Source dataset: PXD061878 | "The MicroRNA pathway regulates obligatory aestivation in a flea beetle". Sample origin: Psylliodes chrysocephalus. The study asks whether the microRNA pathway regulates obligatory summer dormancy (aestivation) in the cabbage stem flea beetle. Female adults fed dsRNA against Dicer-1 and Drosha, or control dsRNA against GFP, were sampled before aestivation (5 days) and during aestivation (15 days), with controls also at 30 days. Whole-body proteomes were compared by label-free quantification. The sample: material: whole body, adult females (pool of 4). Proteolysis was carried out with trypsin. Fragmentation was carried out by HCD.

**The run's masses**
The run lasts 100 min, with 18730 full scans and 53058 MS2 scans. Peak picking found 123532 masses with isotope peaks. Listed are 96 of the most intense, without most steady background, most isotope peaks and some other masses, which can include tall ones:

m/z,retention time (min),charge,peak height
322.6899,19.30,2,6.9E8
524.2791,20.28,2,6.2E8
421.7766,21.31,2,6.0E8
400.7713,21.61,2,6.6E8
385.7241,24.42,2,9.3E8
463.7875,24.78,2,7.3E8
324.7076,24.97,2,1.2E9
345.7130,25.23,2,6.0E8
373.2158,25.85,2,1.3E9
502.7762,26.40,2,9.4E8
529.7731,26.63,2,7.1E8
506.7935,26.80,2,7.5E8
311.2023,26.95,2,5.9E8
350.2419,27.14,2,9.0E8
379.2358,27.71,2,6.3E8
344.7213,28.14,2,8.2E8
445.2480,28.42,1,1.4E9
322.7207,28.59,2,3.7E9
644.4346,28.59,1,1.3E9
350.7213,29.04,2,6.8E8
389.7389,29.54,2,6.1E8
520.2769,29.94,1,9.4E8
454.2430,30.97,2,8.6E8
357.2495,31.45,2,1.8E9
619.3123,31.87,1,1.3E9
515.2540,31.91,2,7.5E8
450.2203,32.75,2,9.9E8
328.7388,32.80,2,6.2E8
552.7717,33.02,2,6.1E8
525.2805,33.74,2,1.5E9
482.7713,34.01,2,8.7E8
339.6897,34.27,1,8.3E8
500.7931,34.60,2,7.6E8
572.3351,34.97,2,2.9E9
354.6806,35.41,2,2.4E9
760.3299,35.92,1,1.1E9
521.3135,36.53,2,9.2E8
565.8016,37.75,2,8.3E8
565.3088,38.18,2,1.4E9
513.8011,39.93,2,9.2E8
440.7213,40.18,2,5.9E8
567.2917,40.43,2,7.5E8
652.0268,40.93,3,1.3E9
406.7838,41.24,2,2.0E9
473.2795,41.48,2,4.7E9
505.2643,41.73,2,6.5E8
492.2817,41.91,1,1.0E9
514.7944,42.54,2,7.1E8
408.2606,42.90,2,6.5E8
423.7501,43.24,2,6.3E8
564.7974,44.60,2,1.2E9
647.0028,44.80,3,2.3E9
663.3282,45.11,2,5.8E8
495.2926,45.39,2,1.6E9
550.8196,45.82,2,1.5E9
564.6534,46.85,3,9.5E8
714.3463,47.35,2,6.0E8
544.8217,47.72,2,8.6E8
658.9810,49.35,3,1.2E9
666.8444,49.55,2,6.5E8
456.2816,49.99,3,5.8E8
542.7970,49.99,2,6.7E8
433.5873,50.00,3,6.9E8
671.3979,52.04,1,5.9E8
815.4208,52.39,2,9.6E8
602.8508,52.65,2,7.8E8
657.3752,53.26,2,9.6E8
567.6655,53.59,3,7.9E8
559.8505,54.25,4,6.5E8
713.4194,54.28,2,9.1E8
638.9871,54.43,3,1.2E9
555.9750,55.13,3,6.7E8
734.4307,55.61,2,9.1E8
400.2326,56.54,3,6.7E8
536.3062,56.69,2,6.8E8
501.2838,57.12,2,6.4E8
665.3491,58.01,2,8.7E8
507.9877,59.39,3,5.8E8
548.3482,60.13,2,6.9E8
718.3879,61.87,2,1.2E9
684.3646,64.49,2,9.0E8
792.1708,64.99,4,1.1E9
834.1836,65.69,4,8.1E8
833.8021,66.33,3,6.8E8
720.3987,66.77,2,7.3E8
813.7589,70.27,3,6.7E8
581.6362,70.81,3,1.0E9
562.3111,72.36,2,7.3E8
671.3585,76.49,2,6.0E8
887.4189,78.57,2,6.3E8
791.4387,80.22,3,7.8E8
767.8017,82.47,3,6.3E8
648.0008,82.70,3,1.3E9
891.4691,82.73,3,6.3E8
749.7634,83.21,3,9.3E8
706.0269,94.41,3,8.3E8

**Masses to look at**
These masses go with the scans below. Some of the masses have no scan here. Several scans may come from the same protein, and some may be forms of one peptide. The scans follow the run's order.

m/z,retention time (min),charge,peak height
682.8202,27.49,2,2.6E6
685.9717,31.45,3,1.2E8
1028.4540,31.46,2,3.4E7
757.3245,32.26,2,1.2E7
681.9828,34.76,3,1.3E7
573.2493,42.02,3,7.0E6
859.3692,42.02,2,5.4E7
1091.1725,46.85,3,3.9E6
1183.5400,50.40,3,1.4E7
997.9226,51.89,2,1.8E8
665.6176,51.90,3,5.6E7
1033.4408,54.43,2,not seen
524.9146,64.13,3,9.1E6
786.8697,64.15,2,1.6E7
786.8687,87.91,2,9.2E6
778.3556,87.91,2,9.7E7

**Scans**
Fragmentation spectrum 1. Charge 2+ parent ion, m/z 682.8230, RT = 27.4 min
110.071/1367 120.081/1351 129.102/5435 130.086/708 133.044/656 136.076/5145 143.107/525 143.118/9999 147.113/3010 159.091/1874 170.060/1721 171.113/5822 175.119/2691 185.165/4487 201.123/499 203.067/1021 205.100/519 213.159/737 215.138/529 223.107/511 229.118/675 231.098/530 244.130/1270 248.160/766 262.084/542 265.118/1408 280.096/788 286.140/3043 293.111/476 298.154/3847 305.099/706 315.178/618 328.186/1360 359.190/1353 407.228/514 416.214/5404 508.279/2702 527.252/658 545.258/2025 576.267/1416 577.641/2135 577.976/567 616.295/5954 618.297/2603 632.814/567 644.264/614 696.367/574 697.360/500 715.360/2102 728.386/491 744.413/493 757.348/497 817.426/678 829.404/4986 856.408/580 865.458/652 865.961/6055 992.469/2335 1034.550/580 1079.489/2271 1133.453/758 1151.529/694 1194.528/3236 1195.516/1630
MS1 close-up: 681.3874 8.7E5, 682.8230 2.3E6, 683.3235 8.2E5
Call: GLDSYNVAEGPDK (confidence 99%)
Peak identities:
110.071/1367(?) 120.081/1351(?) 129.102/5435(y1-H2O+) 130.086/708(y1-NH3+) 133.044/656(?) 136.076/5145(immonium Y) 143.107/525(?) 143.118/9999(a2+) 147.113/3010(y1+) 159.091/1874(?) 170.060/1721(?) 171.113/5822(b2+) 175.119/2691(?) 185.165/4487(?) 201.123/499(int(LD-CO)) 203.067/1021(int(DS)) 205.100/519(?) 213.159/737(?) 215.138/529(?) 223.107/511(?) 229.118/675(int(LD)) 231.098/530(?) 244.130/1270(y2-H2O+) 248.160/766(?) 262.084/542(?) 265.118/1408(?) 280.096/788(?) 286.140/3043(b3+) 293.111/476(?) 298.154/3847(?) 305.099/706(?) 315.178/618(?) 328.186/1360(?) 359.190/1353(y3+) 407.228/514(?) 416.214/5404(y4+) 508.279/2702(?) 527.252/658(y5-H2O+) 545.258/2025(y5+) 576.267/1416(?) 577.641/2135(?) 577.976/567(?) 616.295/5954(y6+) 618.297/2603(?) 632.814/567(?) 644.264/614(?) 696.367/574(?) 697.360/500(?) 715.360/2102(y7+) 728.386/491(?) 744.413/493(?) 757.348/497(?) 817.426/678(?) 829.404/4986(y8+) 856.408/580(?) 865.458/652(?) 865.961/6055(?) 992.469/2335(y9+) 1034.550/580(?) 1079.489/2271(?) 1133.453/758(?) 1151.529/694(?) 1194.528/3236(y11+) 1195.516/1630(?)

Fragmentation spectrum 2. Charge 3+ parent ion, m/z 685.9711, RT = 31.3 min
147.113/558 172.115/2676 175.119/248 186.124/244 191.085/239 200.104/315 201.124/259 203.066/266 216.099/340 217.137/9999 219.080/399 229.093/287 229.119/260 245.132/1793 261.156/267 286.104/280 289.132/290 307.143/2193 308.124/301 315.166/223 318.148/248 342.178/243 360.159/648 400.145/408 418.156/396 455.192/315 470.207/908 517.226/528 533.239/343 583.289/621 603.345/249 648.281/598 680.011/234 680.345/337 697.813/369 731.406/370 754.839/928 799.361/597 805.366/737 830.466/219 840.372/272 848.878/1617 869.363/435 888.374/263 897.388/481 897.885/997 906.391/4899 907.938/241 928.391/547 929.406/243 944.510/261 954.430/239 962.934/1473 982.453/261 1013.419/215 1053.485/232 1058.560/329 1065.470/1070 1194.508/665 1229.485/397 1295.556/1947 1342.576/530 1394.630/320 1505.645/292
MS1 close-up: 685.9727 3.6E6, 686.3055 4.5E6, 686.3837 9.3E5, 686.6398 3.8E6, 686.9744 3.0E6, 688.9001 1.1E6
Call: MLDSTNVTEHESELYC[+57.0215]K (confidence 99%)
Peak identities:
147.113/558(y1+) 172.115/2676(?) 175.119/248(?) 186.124/244(?) 191.085/239(?) 200.104/315(?) 201.124/259(int(VT)) 203.066/266(int(DS)) 216.099/340(int(TN)) 217.137/9999(a2+) 219.080/399(?) 229.093/287(?) 229.119/260(int(LD)) 245.132/1793(b2+) 261.156/267(?) 286.104/280(?) 289.132/290(y2-H2O+) 307.143/2193(y2+) 308.124/301(?) 315.166/223(int(TNV)) 318.148/248(?) 342.178/243(?) 360.159/648(b3+) 400.145/408(?) 418.156/396(int(DSTN)) 455.192/315(?) 470.207/908(y3+) 517.226/528(?) 533.239/343(y8++) 583.289/621(y4+) 603.345/249(?) 648.281/598(y10++) 680.011/234(?) 680.345/337(?) 697.813/369(y11++) 731.406/370(?) 754.839/928(y12++) 799.361/597(y6+) 805.366/737(y13++) 830.466/219(?) 840.372/272(y14-NH3++) 848.878/1617(y14++) 869.363/435(?) 888.374/263(?) 897.388/481(y15-H2O++) 897.885/997(y15-NH3++) 906.391/4899(y15++) 907.938/241(?) 928.391/547(?) 929.406/243(?) 944.510/261(?) 954.430/239(?) 962.934/1473(y16++) 982.453/261(?) 1013.419/215(?) 1053.485/232(?) 1058.560/329(?) 1065.470/1070(y8+) 1194.508/665(y9+) 1229.485/397(?) 1295.556/1947(y10+) 1342.576/530(?) 1394.630/320(y11+) 1505.645/292(?)

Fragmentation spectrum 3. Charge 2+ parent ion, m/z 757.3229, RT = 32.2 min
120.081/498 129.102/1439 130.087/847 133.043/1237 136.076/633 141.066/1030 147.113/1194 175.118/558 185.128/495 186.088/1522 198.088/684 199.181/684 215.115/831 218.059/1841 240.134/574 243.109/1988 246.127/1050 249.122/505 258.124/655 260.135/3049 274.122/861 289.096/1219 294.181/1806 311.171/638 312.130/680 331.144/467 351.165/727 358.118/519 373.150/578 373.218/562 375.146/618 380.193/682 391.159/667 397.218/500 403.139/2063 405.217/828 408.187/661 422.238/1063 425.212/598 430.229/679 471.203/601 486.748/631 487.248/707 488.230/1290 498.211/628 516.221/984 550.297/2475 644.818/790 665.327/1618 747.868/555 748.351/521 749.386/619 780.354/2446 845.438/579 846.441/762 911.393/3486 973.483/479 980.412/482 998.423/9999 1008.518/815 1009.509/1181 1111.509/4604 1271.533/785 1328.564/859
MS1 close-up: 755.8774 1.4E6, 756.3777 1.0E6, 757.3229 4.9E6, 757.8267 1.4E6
Call: GGAGC[+57.0215]LSMDDGAQFK (confidence 99%)
Peak identities:
120.081/498(immonium F) 129.102/1439(y1-H2O+) 130.087/847(y1-NH3+) 133.043/1237(immonium C(cam)) 136.076/633(?) 141.066/1030(?) 147.113/1194(y1+) 175.118/558(?) 185.128/495(?) 186.088/1522(b3+) 198.088/684(?) 199.181/684(?) 215.115/831(a4+) 218.059/1841(int(GC[+57.0215])) 240.134/574(?) 243.109/1988(b4+) 246.127/1050(int(C[+57.0215]L-CO)) 249.122/505(?) 258.124/655(?) 260.135/3049(?) 274.122/861(int(C[+57.0215]L)) 289.096/1219(int(AGC[+57.0215])) 294.181/1806(y2+) 311.171/638(?) 312.130/680(?) 331.144/467(int(GC[+57.0215]L)) 351.165/727(?) 358.118/519(?) 373.150/578(?) 373.218/562(?) 375.146/618(a5+) 380.193/682(?) 391.159/667(?) 397.218/500(?) 403.139/2063(b5+) 405.217/828(y3-NH3+) 408.187/661(?) 422.238/1063(y3+) 425.212/598(?) 430.229/679(?) 471.203/601(?) 486.748/631(?) 487.248/707(?) 488.230/1290(a6+) 498.211/628(b6-H2O+) 516.221/984(b6+) 550.297/2475(y5+) 644.818/790(?) 665.327/1618(y6+) 747.868/555(?) 748.351/521(?) 749.386/619(?) 780.354/2446(y7+) 845.438/579(?) 846.441/762(?) 911.393/3486(y8+) 973.483/479(?) 980.412/482(y9-H2O+) 998.423/9999(y9+) 1008.518/815(?) 1009.509/1181(?) 1111.509/4604(y10+) 1271.533/785(y11+) 1328.564/859(y12+)

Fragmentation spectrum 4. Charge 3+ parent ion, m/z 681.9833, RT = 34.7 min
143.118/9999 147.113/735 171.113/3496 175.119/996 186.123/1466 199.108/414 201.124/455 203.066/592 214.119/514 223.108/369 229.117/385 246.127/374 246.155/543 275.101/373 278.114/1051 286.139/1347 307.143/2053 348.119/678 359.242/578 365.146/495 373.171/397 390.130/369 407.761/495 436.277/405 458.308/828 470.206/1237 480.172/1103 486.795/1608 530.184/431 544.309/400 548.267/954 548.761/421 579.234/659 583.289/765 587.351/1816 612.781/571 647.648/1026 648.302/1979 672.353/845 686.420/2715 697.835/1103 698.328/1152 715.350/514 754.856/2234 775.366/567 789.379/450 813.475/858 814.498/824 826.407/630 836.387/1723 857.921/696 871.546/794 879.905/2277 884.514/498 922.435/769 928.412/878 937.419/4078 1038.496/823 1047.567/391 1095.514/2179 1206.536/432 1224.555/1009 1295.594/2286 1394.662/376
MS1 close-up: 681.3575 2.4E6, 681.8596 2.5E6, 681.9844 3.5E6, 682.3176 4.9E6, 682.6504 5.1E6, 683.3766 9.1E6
Relative to scan 1, this peptide measures about 679.30 Da heavier. Shared peaks include scan 1's b2+, b3+ and y1+. Shifted by that mass: that scan's y3+ to 1038.50 (y8+ here), y4+ to 1095.51 (y9+ here), y5+ to 1224.56 (y10+ here), y6+ to 1295.59 (y11+ here), y7+ to 1394.66 (y12+ here).
Call: GLDSYNVAEGPDKDIYC[+57.0215]K (confidence 99%)
Peak identities:
143.118/9999(a2+) 147.113/735(y1+) 171.113/3496(b2+) 175.119/996(?) 186.123/1466(int(NV-CO)) 199.108/414(?) 201.124/455(int(LD-CO)) 203.066/592(int(DS)) 214.119/514(int(NV)) 223.108/369(?) 229.117/385(int(LD)) 246.127/374(?) 246.155/543(?) 275.101/373(?) 278.114/1051(int(YN)) 286.139/1347(b3+) 307.143/2053(y2+) 348.119/678(?) 359.242/578(?) 365.146/495(int(SYN)) 373.171/397(b4+) 390.130/369(?) 407.761/495(?) 436.277/405(?) 458.308/828(?) 470.206/1237(y3+) 480.172/1103(int(DSYN)) 486.795/1608(?) 530.184/431(?) 544.309/400(?) 548.267/954(?) 548.761/421(?) 579.234/659(?) 583.289/765(y4+) 587.351/1816(?) 612.781/571(y10++) 647.648/1026(?) 648.302/1979(y11++) 672.353/845(?) 686.420/2715(?) 697.835/1103(y12++) 698.328/1152(?) 715.350/514(?) 754.856/2234(y13++) 775.366/567(?) 789.379/450(?) 813.475/858(?) 814.498/824(?) 826.407/630(y6+) 836.387/1723(y14++) 857.921/696(?) 871.546/794(?) 879.905/2277(y15++) 884.514/498(?) 922.435/769(?) 928.412/878(y16-H2O++) 937.419/4078(y16++) 1038.496/823(y8+) 1047.567/391(?) 1095.514/2179(y9+) 1206.536/432(y10-H2O+) 1224.555/1009(y10+) 1295.594/2286(y11+) 1394.662/376(y12+)

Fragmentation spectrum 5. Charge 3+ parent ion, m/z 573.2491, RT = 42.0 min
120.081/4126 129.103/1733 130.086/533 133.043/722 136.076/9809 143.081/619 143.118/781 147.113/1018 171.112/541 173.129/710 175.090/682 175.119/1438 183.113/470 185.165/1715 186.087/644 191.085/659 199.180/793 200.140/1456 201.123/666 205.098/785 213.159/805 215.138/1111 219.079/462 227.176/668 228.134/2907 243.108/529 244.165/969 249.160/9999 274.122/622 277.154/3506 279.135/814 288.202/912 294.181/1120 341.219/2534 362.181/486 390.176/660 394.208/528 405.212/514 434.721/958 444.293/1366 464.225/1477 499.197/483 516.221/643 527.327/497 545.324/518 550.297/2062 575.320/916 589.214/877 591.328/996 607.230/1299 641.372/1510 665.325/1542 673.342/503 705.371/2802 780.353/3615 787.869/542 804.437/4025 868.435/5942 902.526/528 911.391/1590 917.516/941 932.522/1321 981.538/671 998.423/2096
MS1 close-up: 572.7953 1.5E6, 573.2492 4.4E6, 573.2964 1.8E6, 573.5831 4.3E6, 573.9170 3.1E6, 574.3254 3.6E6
Relative to scan 3, the neutral mass is about 204.09 Da heavier. Shared peaks include that scan's y1+, y2+, y5+, y6+, y7+, y8+ and y9+. Moved by the same mass: that scan's b3+ to 390.18 (b5+ here), b5+ to 607.23 (b7+ here).
Call: FGGGAGC[+57.0215]LSMDDGAQFK (confidence 99%)
Peak identities:
120.081/4126(immonium F) 129.103/1733(y1-H2O+) 130.086/533(y1-NH3+) 133.043/722(immonium C(cam)) 136.076/9809(?) 143.081/619(?) 143.118/781(?) 147.113/1018(y1+) 171.112/541(?) 173.129/710(?) 175.090/682(?) 175.119/1438(?) 183.113/470(?) 185.165/1715(?) 186.087/644(int(GGA)) 191.085/659(?) 199.180/793(?) 200.140/1456(?) 201.123/666(?) 205.098/785(b2+) 213.159/805(?) 215.138/1111(?) 219.079/462(?) 227.176/668(?) 228.134/2907(?) 243.108/529(int(GGGA)) 244.165/969(?) 249.160/9999(?) 274.122/622(?) 277.154/3506(y2-NH3+) 279.135/814(?) 288.202/912(?) 294.181/1120(y2+) 341.219/2534(?) 362.181/486(a5+) 390.176/660(b5+) 394.208/528(?) 405.212/514(y3-NH3+) 434.721/958(?) 444.293/1366(?) 464.225/1477(?) 499.197/483(?) 516.221/643(?) 527.327/497(?) 545.324/518(?) 550.297/2062(y5+) 575.320/916(?) 589.214/877(b7-H2O+) 591.328/996(?) 607.230/1299(b7+) 641.372/1510(?) 665.325/1542(y6+) 673.342/503(?) 705.371/2802(?) 780.353/3615(y7+) 787.869/542(?) 804.437/4025(?) 868.435/5942(?) 902.526/528(?) 911.391/1590(y8+) 917.516/941(?) 932.522/1321(?) 981.538/671(?) 998.423/2096(y9+)

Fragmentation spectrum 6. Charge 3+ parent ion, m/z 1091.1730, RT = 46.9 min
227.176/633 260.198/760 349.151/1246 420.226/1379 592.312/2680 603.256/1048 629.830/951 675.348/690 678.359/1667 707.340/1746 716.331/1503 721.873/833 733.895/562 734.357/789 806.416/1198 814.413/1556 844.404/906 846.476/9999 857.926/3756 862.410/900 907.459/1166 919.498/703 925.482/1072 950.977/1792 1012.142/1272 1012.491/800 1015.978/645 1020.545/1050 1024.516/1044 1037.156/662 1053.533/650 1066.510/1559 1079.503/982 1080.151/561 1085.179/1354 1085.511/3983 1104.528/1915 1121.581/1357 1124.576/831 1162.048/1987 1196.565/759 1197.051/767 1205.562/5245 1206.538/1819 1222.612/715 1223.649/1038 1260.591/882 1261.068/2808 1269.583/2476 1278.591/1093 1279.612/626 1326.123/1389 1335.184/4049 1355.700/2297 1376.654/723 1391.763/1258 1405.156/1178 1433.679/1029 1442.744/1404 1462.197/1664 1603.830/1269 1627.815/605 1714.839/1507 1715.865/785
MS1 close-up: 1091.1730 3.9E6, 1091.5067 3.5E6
Call: YGQGGGTLQSDC[+57.0215]FSVSGQSPHTTLVDTAC[+57.0215]IK (confidence 99%)
Peak identities:
227.176/633(?) 260.198/760(y2+) 349.151/1246(b3+) 420.226/1379(y3+) 592.312/2680(y5+) 603.256/1048(b7-H2O+) 629.830/951(y11++) 675.348/690(?) 678.359/1667(y12++) 707.340/1746(y6+) 716.331/1503(b8-H2O+) 721.873/833(y13++) 733.895/562(?) 734.357/789(b8+) 806.416/1198(y7+) 814.413/1556(y15++) 844.404/906(b9-H2O+) 846.476/9999(?) 857.926/3756(y16++) 862.410/900(b9+) 907.459/1166(y17++) 919.498/703(y8+) 925.482/1072(?) 950.977/1792(y18++) 1012.142/1272(?) 1012.491/800(?) 1015.978/645(?) 1020.545/1050(y9+) 1024.516/1044(y19++) 1037.156/662(?) 1053.533/650(?) 1066.510/1559(?) 1079.503/982(?) 1080.151/561(?) 1085.179/1354(p-H2O+++) 1085.511/3983(p-NH3+++) 1104.528/1915(y20++) 1121.581/1357(y10+) 1124.576/831(?) 1162.048/1987(y21++) 1196.565/759(y22-H2O++) 1197.051/767(y22-NH3++) 1205.562/5245(y22++) 1206.538/1819(?) 1222.612/715(?) 1223.649/1038(?) 1260.591/882(y23-H2O++) 1261.068/2808(y23-NH3++) 1269.583/2476(y23++) 1278.591/1093(?) 1279.612/626(?) 1326.123/1389(y24++) 1335.184/4049(?) 1355.700/2297(y12+) 1376.654/723(y25++) 1391.763/1258(?) 1405.156/1178(y26++) 1433.679/1029(y27++) 1442.744/1404(y13+) 1462.197/1664(y28++) 1603.830/1269(?) 1627.815/605(y15+) 1714.839/1507(y16+) 1715.865/785(?)

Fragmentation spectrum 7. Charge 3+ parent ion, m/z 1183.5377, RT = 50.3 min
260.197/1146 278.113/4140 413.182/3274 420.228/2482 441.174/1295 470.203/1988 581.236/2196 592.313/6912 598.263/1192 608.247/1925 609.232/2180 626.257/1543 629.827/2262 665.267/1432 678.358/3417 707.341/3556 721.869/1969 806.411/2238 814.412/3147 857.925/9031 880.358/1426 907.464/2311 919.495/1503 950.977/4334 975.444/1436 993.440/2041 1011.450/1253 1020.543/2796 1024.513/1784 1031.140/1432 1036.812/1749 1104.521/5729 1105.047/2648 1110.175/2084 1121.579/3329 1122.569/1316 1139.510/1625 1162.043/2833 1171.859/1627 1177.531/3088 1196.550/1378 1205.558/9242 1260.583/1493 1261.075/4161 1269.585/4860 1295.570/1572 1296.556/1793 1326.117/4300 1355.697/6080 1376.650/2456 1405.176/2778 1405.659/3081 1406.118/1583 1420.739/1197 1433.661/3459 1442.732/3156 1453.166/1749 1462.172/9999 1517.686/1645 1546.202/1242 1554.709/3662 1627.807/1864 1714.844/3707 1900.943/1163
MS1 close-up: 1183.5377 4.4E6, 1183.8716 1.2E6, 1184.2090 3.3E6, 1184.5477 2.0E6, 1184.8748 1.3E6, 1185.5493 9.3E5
Relative to scan 6, this peptide measures about 277.09 Da heavier. Shared peaks include scan 6's y21++, y22++, y23++, y24++, y25++, y26++, y27++ and y28++. Shifted by that mass: scan 6's b3+ to 626.26 (b6+ here), b8+ to 1011.45 (b11+ here), b9+ to 1139.51 (b12+ here).
Call: GYGYGQGGGTLQSDC[+57.0215]FSVSGQSPHTTLVDTAC[+57.0215]IK (confidence 99%)
Peak identities:
260.197/1146(y2+) 278.113/4140(b3+) 413.182/3274(a4+) 420.228/2482(y3+) 441.174/1295(b4+) 470.203/1988(?) 581.236/2196(?) 592.313/6912(y5+) 598.263/1192(a6+) 608.247/1925(b6-H2O+) 609.232/2180(b6-NH3+) 626.257/1543(b6+) 629.827/2262(y11++) 665.267/1432(b7-H2O+) 678.358/3417(y12++) 707.341/3556(y6+) 721.869/1969(y13++) 806.411/2238(y7+) 814.412/3147(y15++) 857.925/9031(y16++) 880.358/1426(b10-H2O+) 907.464/2311(y17++) 919.495/1503(y8+) 950.977/4334(y18++) 975.444/1436(?) 993.440/2041(b11-H2O+) 1011.450/1253(b11+) 1020.543/2796(y9+) 1024.513/1784(y19++) 1031.140/1432(?) 1036.812/1749(?) 1104.521/5729(y20++) 1105.047/2648(?) 1110.175/2084(y32+++) 1121.579/3329(y10+) 1122.569/1316(?) 1139.510/1625(b12+) 1162.043/2833(y21++) 1171.859/1627(?) 1177.531/3088(p-H2O+++) 1196.550/1378(y22-H2O++) 1205.558/9242(y22++) 1260.583/1493(y23-H2O++) 1261.075/4161(y23-NH3++) 1269.585/4860(y23++) 1295.570/1572(?) 1296.556/1793(?) 1326.117/4300(y24++) 1355.697/6080(y12+) 1376.650/2456(y25++) 1405.176/2778(y26++) 1405.659/3081(?) 1406.118/1583(?) 1420.739/1197(?) 1433.661/3459(y27++) 1442.732/3156(y13+) 1453.166/1749(y28-H2O++) 1462.172/9999(y28++) 1517.686/1645(y29-NH3++) 1546.202/1242(y30-NH3++) 1554.709/3662(y30++) 1627.807/1864(y15+) 1714.844/3707(y16+) 1900.943/1163(y18+)

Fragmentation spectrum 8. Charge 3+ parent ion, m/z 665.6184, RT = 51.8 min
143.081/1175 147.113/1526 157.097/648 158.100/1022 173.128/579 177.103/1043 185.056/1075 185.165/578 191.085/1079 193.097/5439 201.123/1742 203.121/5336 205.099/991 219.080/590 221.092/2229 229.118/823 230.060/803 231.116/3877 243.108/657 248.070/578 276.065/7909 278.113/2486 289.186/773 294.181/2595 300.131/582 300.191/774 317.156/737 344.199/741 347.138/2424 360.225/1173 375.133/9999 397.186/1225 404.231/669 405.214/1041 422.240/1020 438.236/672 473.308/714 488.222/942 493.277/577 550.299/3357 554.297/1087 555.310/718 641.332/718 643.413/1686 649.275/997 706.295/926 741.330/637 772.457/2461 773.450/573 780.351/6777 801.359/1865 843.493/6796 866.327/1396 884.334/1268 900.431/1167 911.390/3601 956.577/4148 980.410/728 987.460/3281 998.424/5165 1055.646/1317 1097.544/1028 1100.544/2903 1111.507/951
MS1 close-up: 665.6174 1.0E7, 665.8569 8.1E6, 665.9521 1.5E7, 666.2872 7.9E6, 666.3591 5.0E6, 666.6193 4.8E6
Relative to scan 5, the neutral mass is about 277.11 Da heavier. The peaks in common include scan 5's y1+, y2+, y5+, y7+, y8+ and y9+. Shifted by that mass: scan 5's b7+ to 884.33 (b10+ here).
Call: GYGFGGGAGC[+57.0215]LSMDDGAQFK (confidence 99%)
Peak identities:
143.081/1175(?) 147.113/1526(y1+) 157.097/648(?) 158.100/1022(?) 173.128/579(?) 177.103/1043(?) 185.056/1075(?) 185.165/578(?) 191.085/1079(?) 193.097/5439(a2+) 201.123/1742(?) 203.121/5336(?) 205.099/991(?) 219.080/590(?) 221.092/2229(b2+) 229.118/823(?) 230.060/803(?) 231.116/3877(?) 243.108/657(int(GGGA)) 248.070/578(?) 276.065/7909(?) 278.113/2486(b3+) 289.186/773(?) 294.181/2595(y2+) 300.131/582(?) 300.191/774(?) 317.156/737(?) 344.199/741(?) 347.138/2424(?) 360.225/1173(?) 375.133/9999(?) 397.186/1225(?) 404.231/669(y3-H2O+) 405.214/1041(y3-NH3+) 422.240/1020(y3+) 438.236/672(?) 473.308/714(?) 488.222/942(?) 493.277/577(y4+) 550.299/3357(y5+) 554.297/1087(?) 555.310/718(?) 641.332/718(?) 643.413/1686(?) 649.275/997(b8-H2O+) 706.295/926(b9-H2O+) 741.330/637(?) 772.457/2461(?) 773.450/573(?) 780.351/6777(y7+) 801.359/1865(?) 843.493/6796(?) 866.327/1396(b10-H2O+) 884.334/1268(b10+) 900.431/1167(?) 911.390/3601(y8+) 956.577/4148(?) 980.410/728(y9-H2O+) 987.460/3281(?) 998.424/5165(y9+) 1055.646/1317(?) 1097.544/1028(?) 1100.544/2903(?) 1111.507/951(y10+)
Looks chimeric with: C[+57.0215]DVIAEGIIAAAK (2+), giving b2+ 276.07, y3+ 289.19, y4+ 360.23, b3+ 375.13, y5+ 473.31, y7+ 643.41, y8+ 772.46, y9+ 843.49, y10+ 956.58, y11+ 1055.65

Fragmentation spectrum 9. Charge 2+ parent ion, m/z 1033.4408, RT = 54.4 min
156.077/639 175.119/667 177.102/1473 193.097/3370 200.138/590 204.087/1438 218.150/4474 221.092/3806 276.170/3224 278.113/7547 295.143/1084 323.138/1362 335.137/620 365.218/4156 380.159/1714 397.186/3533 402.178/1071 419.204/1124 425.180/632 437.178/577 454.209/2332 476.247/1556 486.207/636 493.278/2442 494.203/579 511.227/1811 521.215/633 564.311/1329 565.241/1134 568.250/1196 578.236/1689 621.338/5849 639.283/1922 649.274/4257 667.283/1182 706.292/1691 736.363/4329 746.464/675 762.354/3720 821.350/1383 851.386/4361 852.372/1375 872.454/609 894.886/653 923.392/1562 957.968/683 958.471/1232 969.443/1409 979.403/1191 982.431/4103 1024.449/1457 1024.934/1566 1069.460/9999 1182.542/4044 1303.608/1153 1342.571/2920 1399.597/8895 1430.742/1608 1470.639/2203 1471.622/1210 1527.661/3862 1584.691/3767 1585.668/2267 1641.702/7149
Against scan 8, the neutral mass is about 71.03 Da heavier. Recurring here: that scan's b2+ and b3+. Shifted by that mass: that scan's y1+ to 218.15 (y2+ here), y2+ to 365.22 (y3+ here), y3+ to 493.28 (y4+ here), y4+ to 564.31 (y5+ here), y5+ to 621.34 (y6+ here).
Call: GYGFGGGAGC[+57.0215]LSMDDGAQFKA (confidence 99%)
Peak identities:
156.077/639(?) 175.119/667(?) 177.102/1473(?) 193.097/3370(a2+) 200.138/590(y2-H2O+) 204.087/1438(?) 218.150/4474(y2+) 221.092/3806(b2+) 276.170/3224(int(FK)) 278.113/7547(b3+) 295.143/1084(?) 323.138/1362(?) 335.137/620(?) 365.218/4156(y3+) 380.159/1714(?) 397.186/3533(a4+) 402.178/1071(int(AGC[+57.0215]L)) 419.204/1124(?) 425.180/632(b4+) 437.178/577(?) 454.209/2332(?) 476.247/1556(y4-NH3+) 486.207/636(?) 493.278/2442(y4+) 494.203/579(?) 511.227/1811(?) 521.215/633(b6-H2O+) 564.311/1329(y5+) 565.241/1134(?) 568.250/1196(?) 578.236/1689(b7-H2O+) 621.338/5849(y6+) 639.283/1922(a8+) 649.274/4257(b8-H2O+) 667.283/1182(b8+) 706.292/1691(b9-H2O+) 736.363/4329(y7+) 746.464/675(?) 762.354/3720(?) 821.350/1383(y17++) 851.386/4361(y8+) 852.372/1375(?) 872.454/609(?) 894.886/653(y18++) 923.392/1562(y19++) 957.968/683(?) 958.471/1232(?) 969.443/1409(?) 979.403/1191(b11-H2O+) 982.431/4103(y9+) 1024.449/1457(p-H2O++) 1024.934/1566(p-NH3++) 1069.460/9999(y10+) 1182.542/4044(y11+) 1303.608/1153(?) 1342.571/2920(y12+) 1399.597/8895(y13+) 1430.742/1608(?) 1470.639/2203(y14+) 1471.622/1210(?) 1527.661/3862(y15+) 1584.691/3767(y16+) 1585.668/2267(?) 1641.702/7149(y17+)

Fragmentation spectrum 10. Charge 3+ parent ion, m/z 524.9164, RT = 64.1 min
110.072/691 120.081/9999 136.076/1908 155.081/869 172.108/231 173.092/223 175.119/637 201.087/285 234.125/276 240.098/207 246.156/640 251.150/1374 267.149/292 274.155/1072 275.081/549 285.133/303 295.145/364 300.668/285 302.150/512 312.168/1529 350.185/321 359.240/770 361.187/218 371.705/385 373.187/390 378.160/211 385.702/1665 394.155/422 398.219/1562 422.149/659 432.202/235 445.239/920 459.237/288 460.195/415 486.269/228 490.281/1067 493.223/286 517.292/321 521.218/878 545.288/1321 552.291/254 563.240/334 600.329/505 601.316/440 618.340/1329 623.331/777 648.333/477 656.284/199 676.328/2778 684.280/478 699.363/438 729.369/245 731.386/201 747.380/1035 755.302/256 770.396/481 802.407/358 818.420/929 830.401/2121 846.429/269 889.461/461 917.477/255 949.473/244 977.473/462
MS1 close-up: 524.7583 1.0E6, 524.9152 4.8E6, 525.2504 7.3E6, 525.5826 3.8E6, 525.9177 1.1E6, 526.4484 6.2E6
Call: C[+57.0215]GGFVYAAEQMLAR (confidence 99%)
Peak identities:
110.072/691(?) 120.081/9999(immonium F) 136.076/1908(immonium Y) 155.081/869(?) 172.108/231(?) 173.092/223(int(AE-CO)) 175.119/637(y1+) 201.087/285(int(AE)) 234.125/276(?) 240.098/207(?) 246.156/640(y2+) 251.150/1374(?) 267.149/292(?) 274.155/1072(?) 275.081/549(b3+) 285.133/303(?) 295.145/364(?) 300.668/285(?) 302.150/512(?) 312.168/1529(?) 350.185/321(?) 359.240/770(y3+) 361.187/218(int(GGFV)) 371.705/385(?) 373.187/390(?) 378.160/211(?) 385.702/1665(?) 394.155/422(a4+) 398.219/1562(?) 422.149/659(b4+) 432.202/235(?) 445.239/920(?) 459.237/288(?) 460.195/415(?) 486.269/228(?) 490.281/1067(y4+) 493.223/286(a5+) 517.292/321(?) 521.218/878(b5+) 545.288/1321(?) 552.291/254(?) 563.240/334(?) 600.329/505(?) 601.316/440(y5-NH3+) 618.340/1329(y5+) 623.331/777(?) 648.333/477(?) 656.284/199(a6+) 676.328/2778(?) 684.280/478(b6+) 699.363/438(?) 729.369/245(y6-H2O+) 731.386/201(?) 747.380/1035(y6+) 755.302/256(?) 770.396/481(?) 802.407/358(?) 818.420/929(y7+) 830.401/2121(?) 846.429/269(?) 889.461/461(y8+) 917.477/255(?) 949.473/244(?) 977.473/462(?)

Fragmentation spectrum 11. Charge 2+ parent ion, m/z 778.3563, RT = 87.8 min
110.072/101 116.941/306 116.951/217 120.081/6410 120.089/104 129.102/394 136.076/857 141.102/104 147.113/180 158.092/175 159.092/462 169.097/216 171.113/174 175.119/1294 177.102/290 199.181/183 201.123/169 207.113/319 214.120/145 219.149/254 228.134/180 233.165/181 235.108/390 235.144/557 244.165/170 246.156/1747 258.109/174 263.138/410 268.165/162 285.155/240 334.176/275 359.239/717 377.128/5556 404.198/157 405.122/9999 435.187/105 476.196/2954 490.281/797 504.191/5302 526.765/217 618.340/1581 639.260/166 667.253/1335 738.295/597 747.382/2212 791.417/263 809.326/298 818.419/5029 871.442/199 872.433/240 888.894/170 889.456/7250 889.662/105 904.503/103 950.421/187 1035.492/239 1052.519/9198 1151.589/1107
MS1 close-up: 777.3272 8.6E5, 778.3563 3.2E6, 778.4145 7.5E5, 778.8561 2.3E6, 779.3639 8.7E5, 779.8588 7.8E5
Compared with scan 10, this peptide measures about 17.03 Da lighter. The peaks in common include scan 10's y1+, y2+, y3+, y4+, y5+, y6+, y7+ and y8+. Moved by the same mass: scan 10's b4+ to 405.12, b5+ to 504.19, b6+ to 667.25.
Call: C[+39.9949]GGFVYAAEQMLAR (confidence 70%)
Peak identities:
110.072/101(?) 116.941/306(?) 116.951/217(?) 120.081/6410(immonium F) 120.089/104(?) 129.102/394(?) 136.076/857(immonium Y) 141.102/104(?) 147.113/180(?) 158.092/175(y1-NH3+) 159.092/462(?) 169.097/216(?) 171.113/174(?) 175.119/1294(y1+) 177.102/290(?) 199.181/183(?) 201.123/169(?) 207.113/319(int(YA-CO)) 214.120/145(?) 219.149/254(?) 228.134/180(?) 233.165/181(?) 235.108/390(int(YA)) 235.144/557(int(VY-CO)) 244.165/170(?) 246.156/1747(y2+) 258.109/174(int(EQ)) 263.138/410(int(VY)) 268.165/162(?) 285.155/240(?) 334.176/275(int(VYA)) 359.239/717(y3+) 377.128/5556(a4+) 404.198/157(?) 405.122/9999(b4+) 435.187/105(int(YAAE)) 476.196/2954(a5+) 490.281/797(y4+) 504.191/5302(b5+) 526.765/217(y9++) 618.340/1581(y5+) 639.260/166(a6+) 667.253/1335(b6+) 738.295/597(b7+) 747.382/2212(y6+) 791.417/263(?) 809.326/298(b8+) 818.419/5029(y7+) 871.442/199(y8-H2O+) 872.433/240(y8-NH3+) 888.894/170(?) 889.456/7250(y8+) 889.662/105(?) 904.503/103(?) 950.421/187(?) 1035.492/239(y9-NH3+) 1052.519/9198(y9+) 1151.589/1107(y10+)

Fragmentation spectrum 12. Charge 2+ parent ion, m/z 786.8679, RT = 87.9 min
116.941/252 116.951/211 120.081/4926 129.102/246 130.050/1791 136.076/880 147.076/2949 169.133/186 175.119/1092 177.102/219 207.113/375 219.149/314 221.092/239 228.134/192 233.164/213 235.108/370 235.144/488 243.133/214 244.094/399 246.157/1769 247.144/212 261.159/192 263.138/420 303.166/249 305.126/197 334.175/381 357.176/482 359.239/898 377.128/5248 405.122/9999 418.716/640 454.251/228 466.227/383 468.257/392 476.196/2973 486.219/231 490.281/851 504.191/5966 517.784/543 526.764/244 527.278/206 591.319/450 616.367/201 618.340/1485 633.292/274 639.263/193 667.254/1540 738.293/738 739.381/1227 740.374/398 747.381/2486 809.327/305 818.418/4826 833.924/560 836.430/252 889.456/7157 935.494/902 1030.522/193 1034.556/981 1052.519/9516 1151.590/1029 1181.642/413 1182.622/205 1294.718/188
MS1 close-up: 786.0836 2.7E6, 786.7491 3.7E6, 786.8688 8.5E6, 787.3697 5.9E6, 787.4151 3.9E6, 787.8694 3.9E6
The same neutral mass as scan 10, at another charge, but 24 min later. The peaks in common include that scan's y1+, y2+, y3+, y4+, y5+, y6+, y7+ and y8+.
Call: C[+57.0215]GGFVYAAEQMLAR (confidence 99%)
Peak identities:
116.941/252(?) 116.951/211(?) 120.081/4926(immonium F) 129.102/246(?) 130.050/1791(?) 136.076/880(immonium Y) 147.076/2949(?) 169.133/186(?) 175.119/1092(y1+) 177.102/219(?) 207.113/375(int(YA-CO)) 219.149/314(int(FV-CO)) 221.092/239(?) 228.134/192(?) 233.164/213(?) 235.108/370(int(YA)) 235.144/488(int(VY-CO)) 243.133/214(?) 244.094/399(?) 246.157/1769(y2+) 247.144/212(int(FV)) 261.159/192(?) 263.138/420(int(VY)) 303.166/249(?) 305.126/197(?) 334.175/381(int(VYA)) 357.176/482(?) 359.239/898(y3+) 377.128/5248(?) 405.122/9999(?) 418.716/640(?) 454.251/228(?) 466.227/383(?) 468.257/392(?) 476.196/2973(?) 486.219/231(?) 490.281/851(y4+) 504.191/5966(?) 517.784/543(?) 526.764/244(y9++) 527.278/206(?) 591.319/450(?) 616.367/201(?) 618.340/1485(y5+) 633.292/274(?) 639.263/193(?) 667.254/1540(?) 738.293/738(?) 739.381/1227(?) 740.374/398(?) 747.381/2486(y6+) 809.327/305(?) 818.418/4826(y7+) 833.924/560(?) 836.430/252(?) 889.456/7157(y8+) 935.494/902(?) 1030.522/193(?) 1034.556/981(?) 1052.519/9516(y9+) 1151.590/1029(y10+) 1181.642/413(?) 1182.622/205(?) 1294.718/188(?)

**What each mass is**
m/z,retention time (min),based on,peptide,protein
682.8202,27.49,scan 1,GLDSYNVAEGPDK,LIM zinc-binding domain-containing protein (A0A9P0CQ77)
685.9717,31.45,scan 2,MLDSTNVTEHESELYC[+57.0215]K,LIM zinc-binding domain-containing protein (A0A9P0CQ77)
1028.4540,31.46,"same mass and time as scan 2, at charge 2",MLDSTNVTEHESELYC[+57.0215]K,LIM zinc-binding domain-containing protein (A0A9P0CQ77)
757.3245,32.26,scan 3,GGAGC[+57.0215]LSMDDGAQFK,LIM zinc-binding domain-containing protein (A0A9P0CQ77)
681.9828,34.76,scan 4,GLDSYNVAEGPDKDIYC[+57.0215]K,LIM zinc-binding domain-containing protein (A0A9P0CQ77)
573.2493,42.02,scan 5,FGGGAGC[+57.0215]LSMDDGAQFK,LIM zinc-binding domain-containing protein (A0A9P0CQ77)
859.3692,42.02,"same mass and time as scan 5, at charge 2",FGGGAGC[+57.0215]LSMDDGAQFK,LIM zinc-binding domain-containing protein (A0A9P0CQ77)
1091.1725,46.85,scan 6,YGQGGGTLQSDC[+57.0215]FSVSGQSPHTTLVDTAC[+57.0215]IK,LIM zinc-binding domain-containing protein (A0A9P0CQ77)
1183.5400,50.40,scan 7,GYGYGQGGGTLQSDC[+57.0215]FSVSGQSPHTTLVDTAC[+57.0215]IK,LIM zinc-binding domain-containing protein (A0A9P0CQ77)
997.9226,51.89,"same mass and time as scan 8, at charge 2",GYGFGGGAGC[+57.0215]LSMDDGAQFK,LIM zinc-binding domain-containing protein (A0A9P0CQ77)
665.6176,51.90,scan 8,GYGFGGGAGC[+57.0215]LSMDDGAQFK,LIM zinc-binding domain-containing protein (A0A9P0CQ77)
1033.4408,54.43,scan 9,GYGFGGGAGC[+57.0215]LSMDDGAQFKA,LIM zinc-binding domain-containing protein (A0A9P0CQ77)
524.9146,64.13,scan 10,C[+57.0215]GGFVYAAEQMLAR,LIM zinc-binding domain-containing protein (A0A9P0CQ77)
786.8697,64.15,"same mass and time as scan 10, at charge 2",C[+57.0215]GGFVYAAEQMLAR,LIM zinc-binding domain-containing protein (A0A9P0CQ77)
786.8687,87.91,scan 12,C[+57.0215]GGFVYAAEQMLAR,LIM zinc-binding domain-containing protein (A0A9P0CQ77)
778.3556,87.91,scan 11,C[+39.9949]GGFVYAAEQMLAR (uncertain),"LIM zinc-binding domain-containing protein (A0A9P0CQ77), if the peptide is right"

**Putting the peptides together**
- Scans 1, 2, 3, 4, 5, 6, 7, 8, 9, 10 and 12: 10 peptides of LIM zinc-binding domain-containing protein (PSYICH_LOCUS7590, A0A9P0CQ77). These scans cover residues 44-60, 71-91, 119-132, 149-166 and 177-210 of its 491 residues. Scan 11 may belong here too.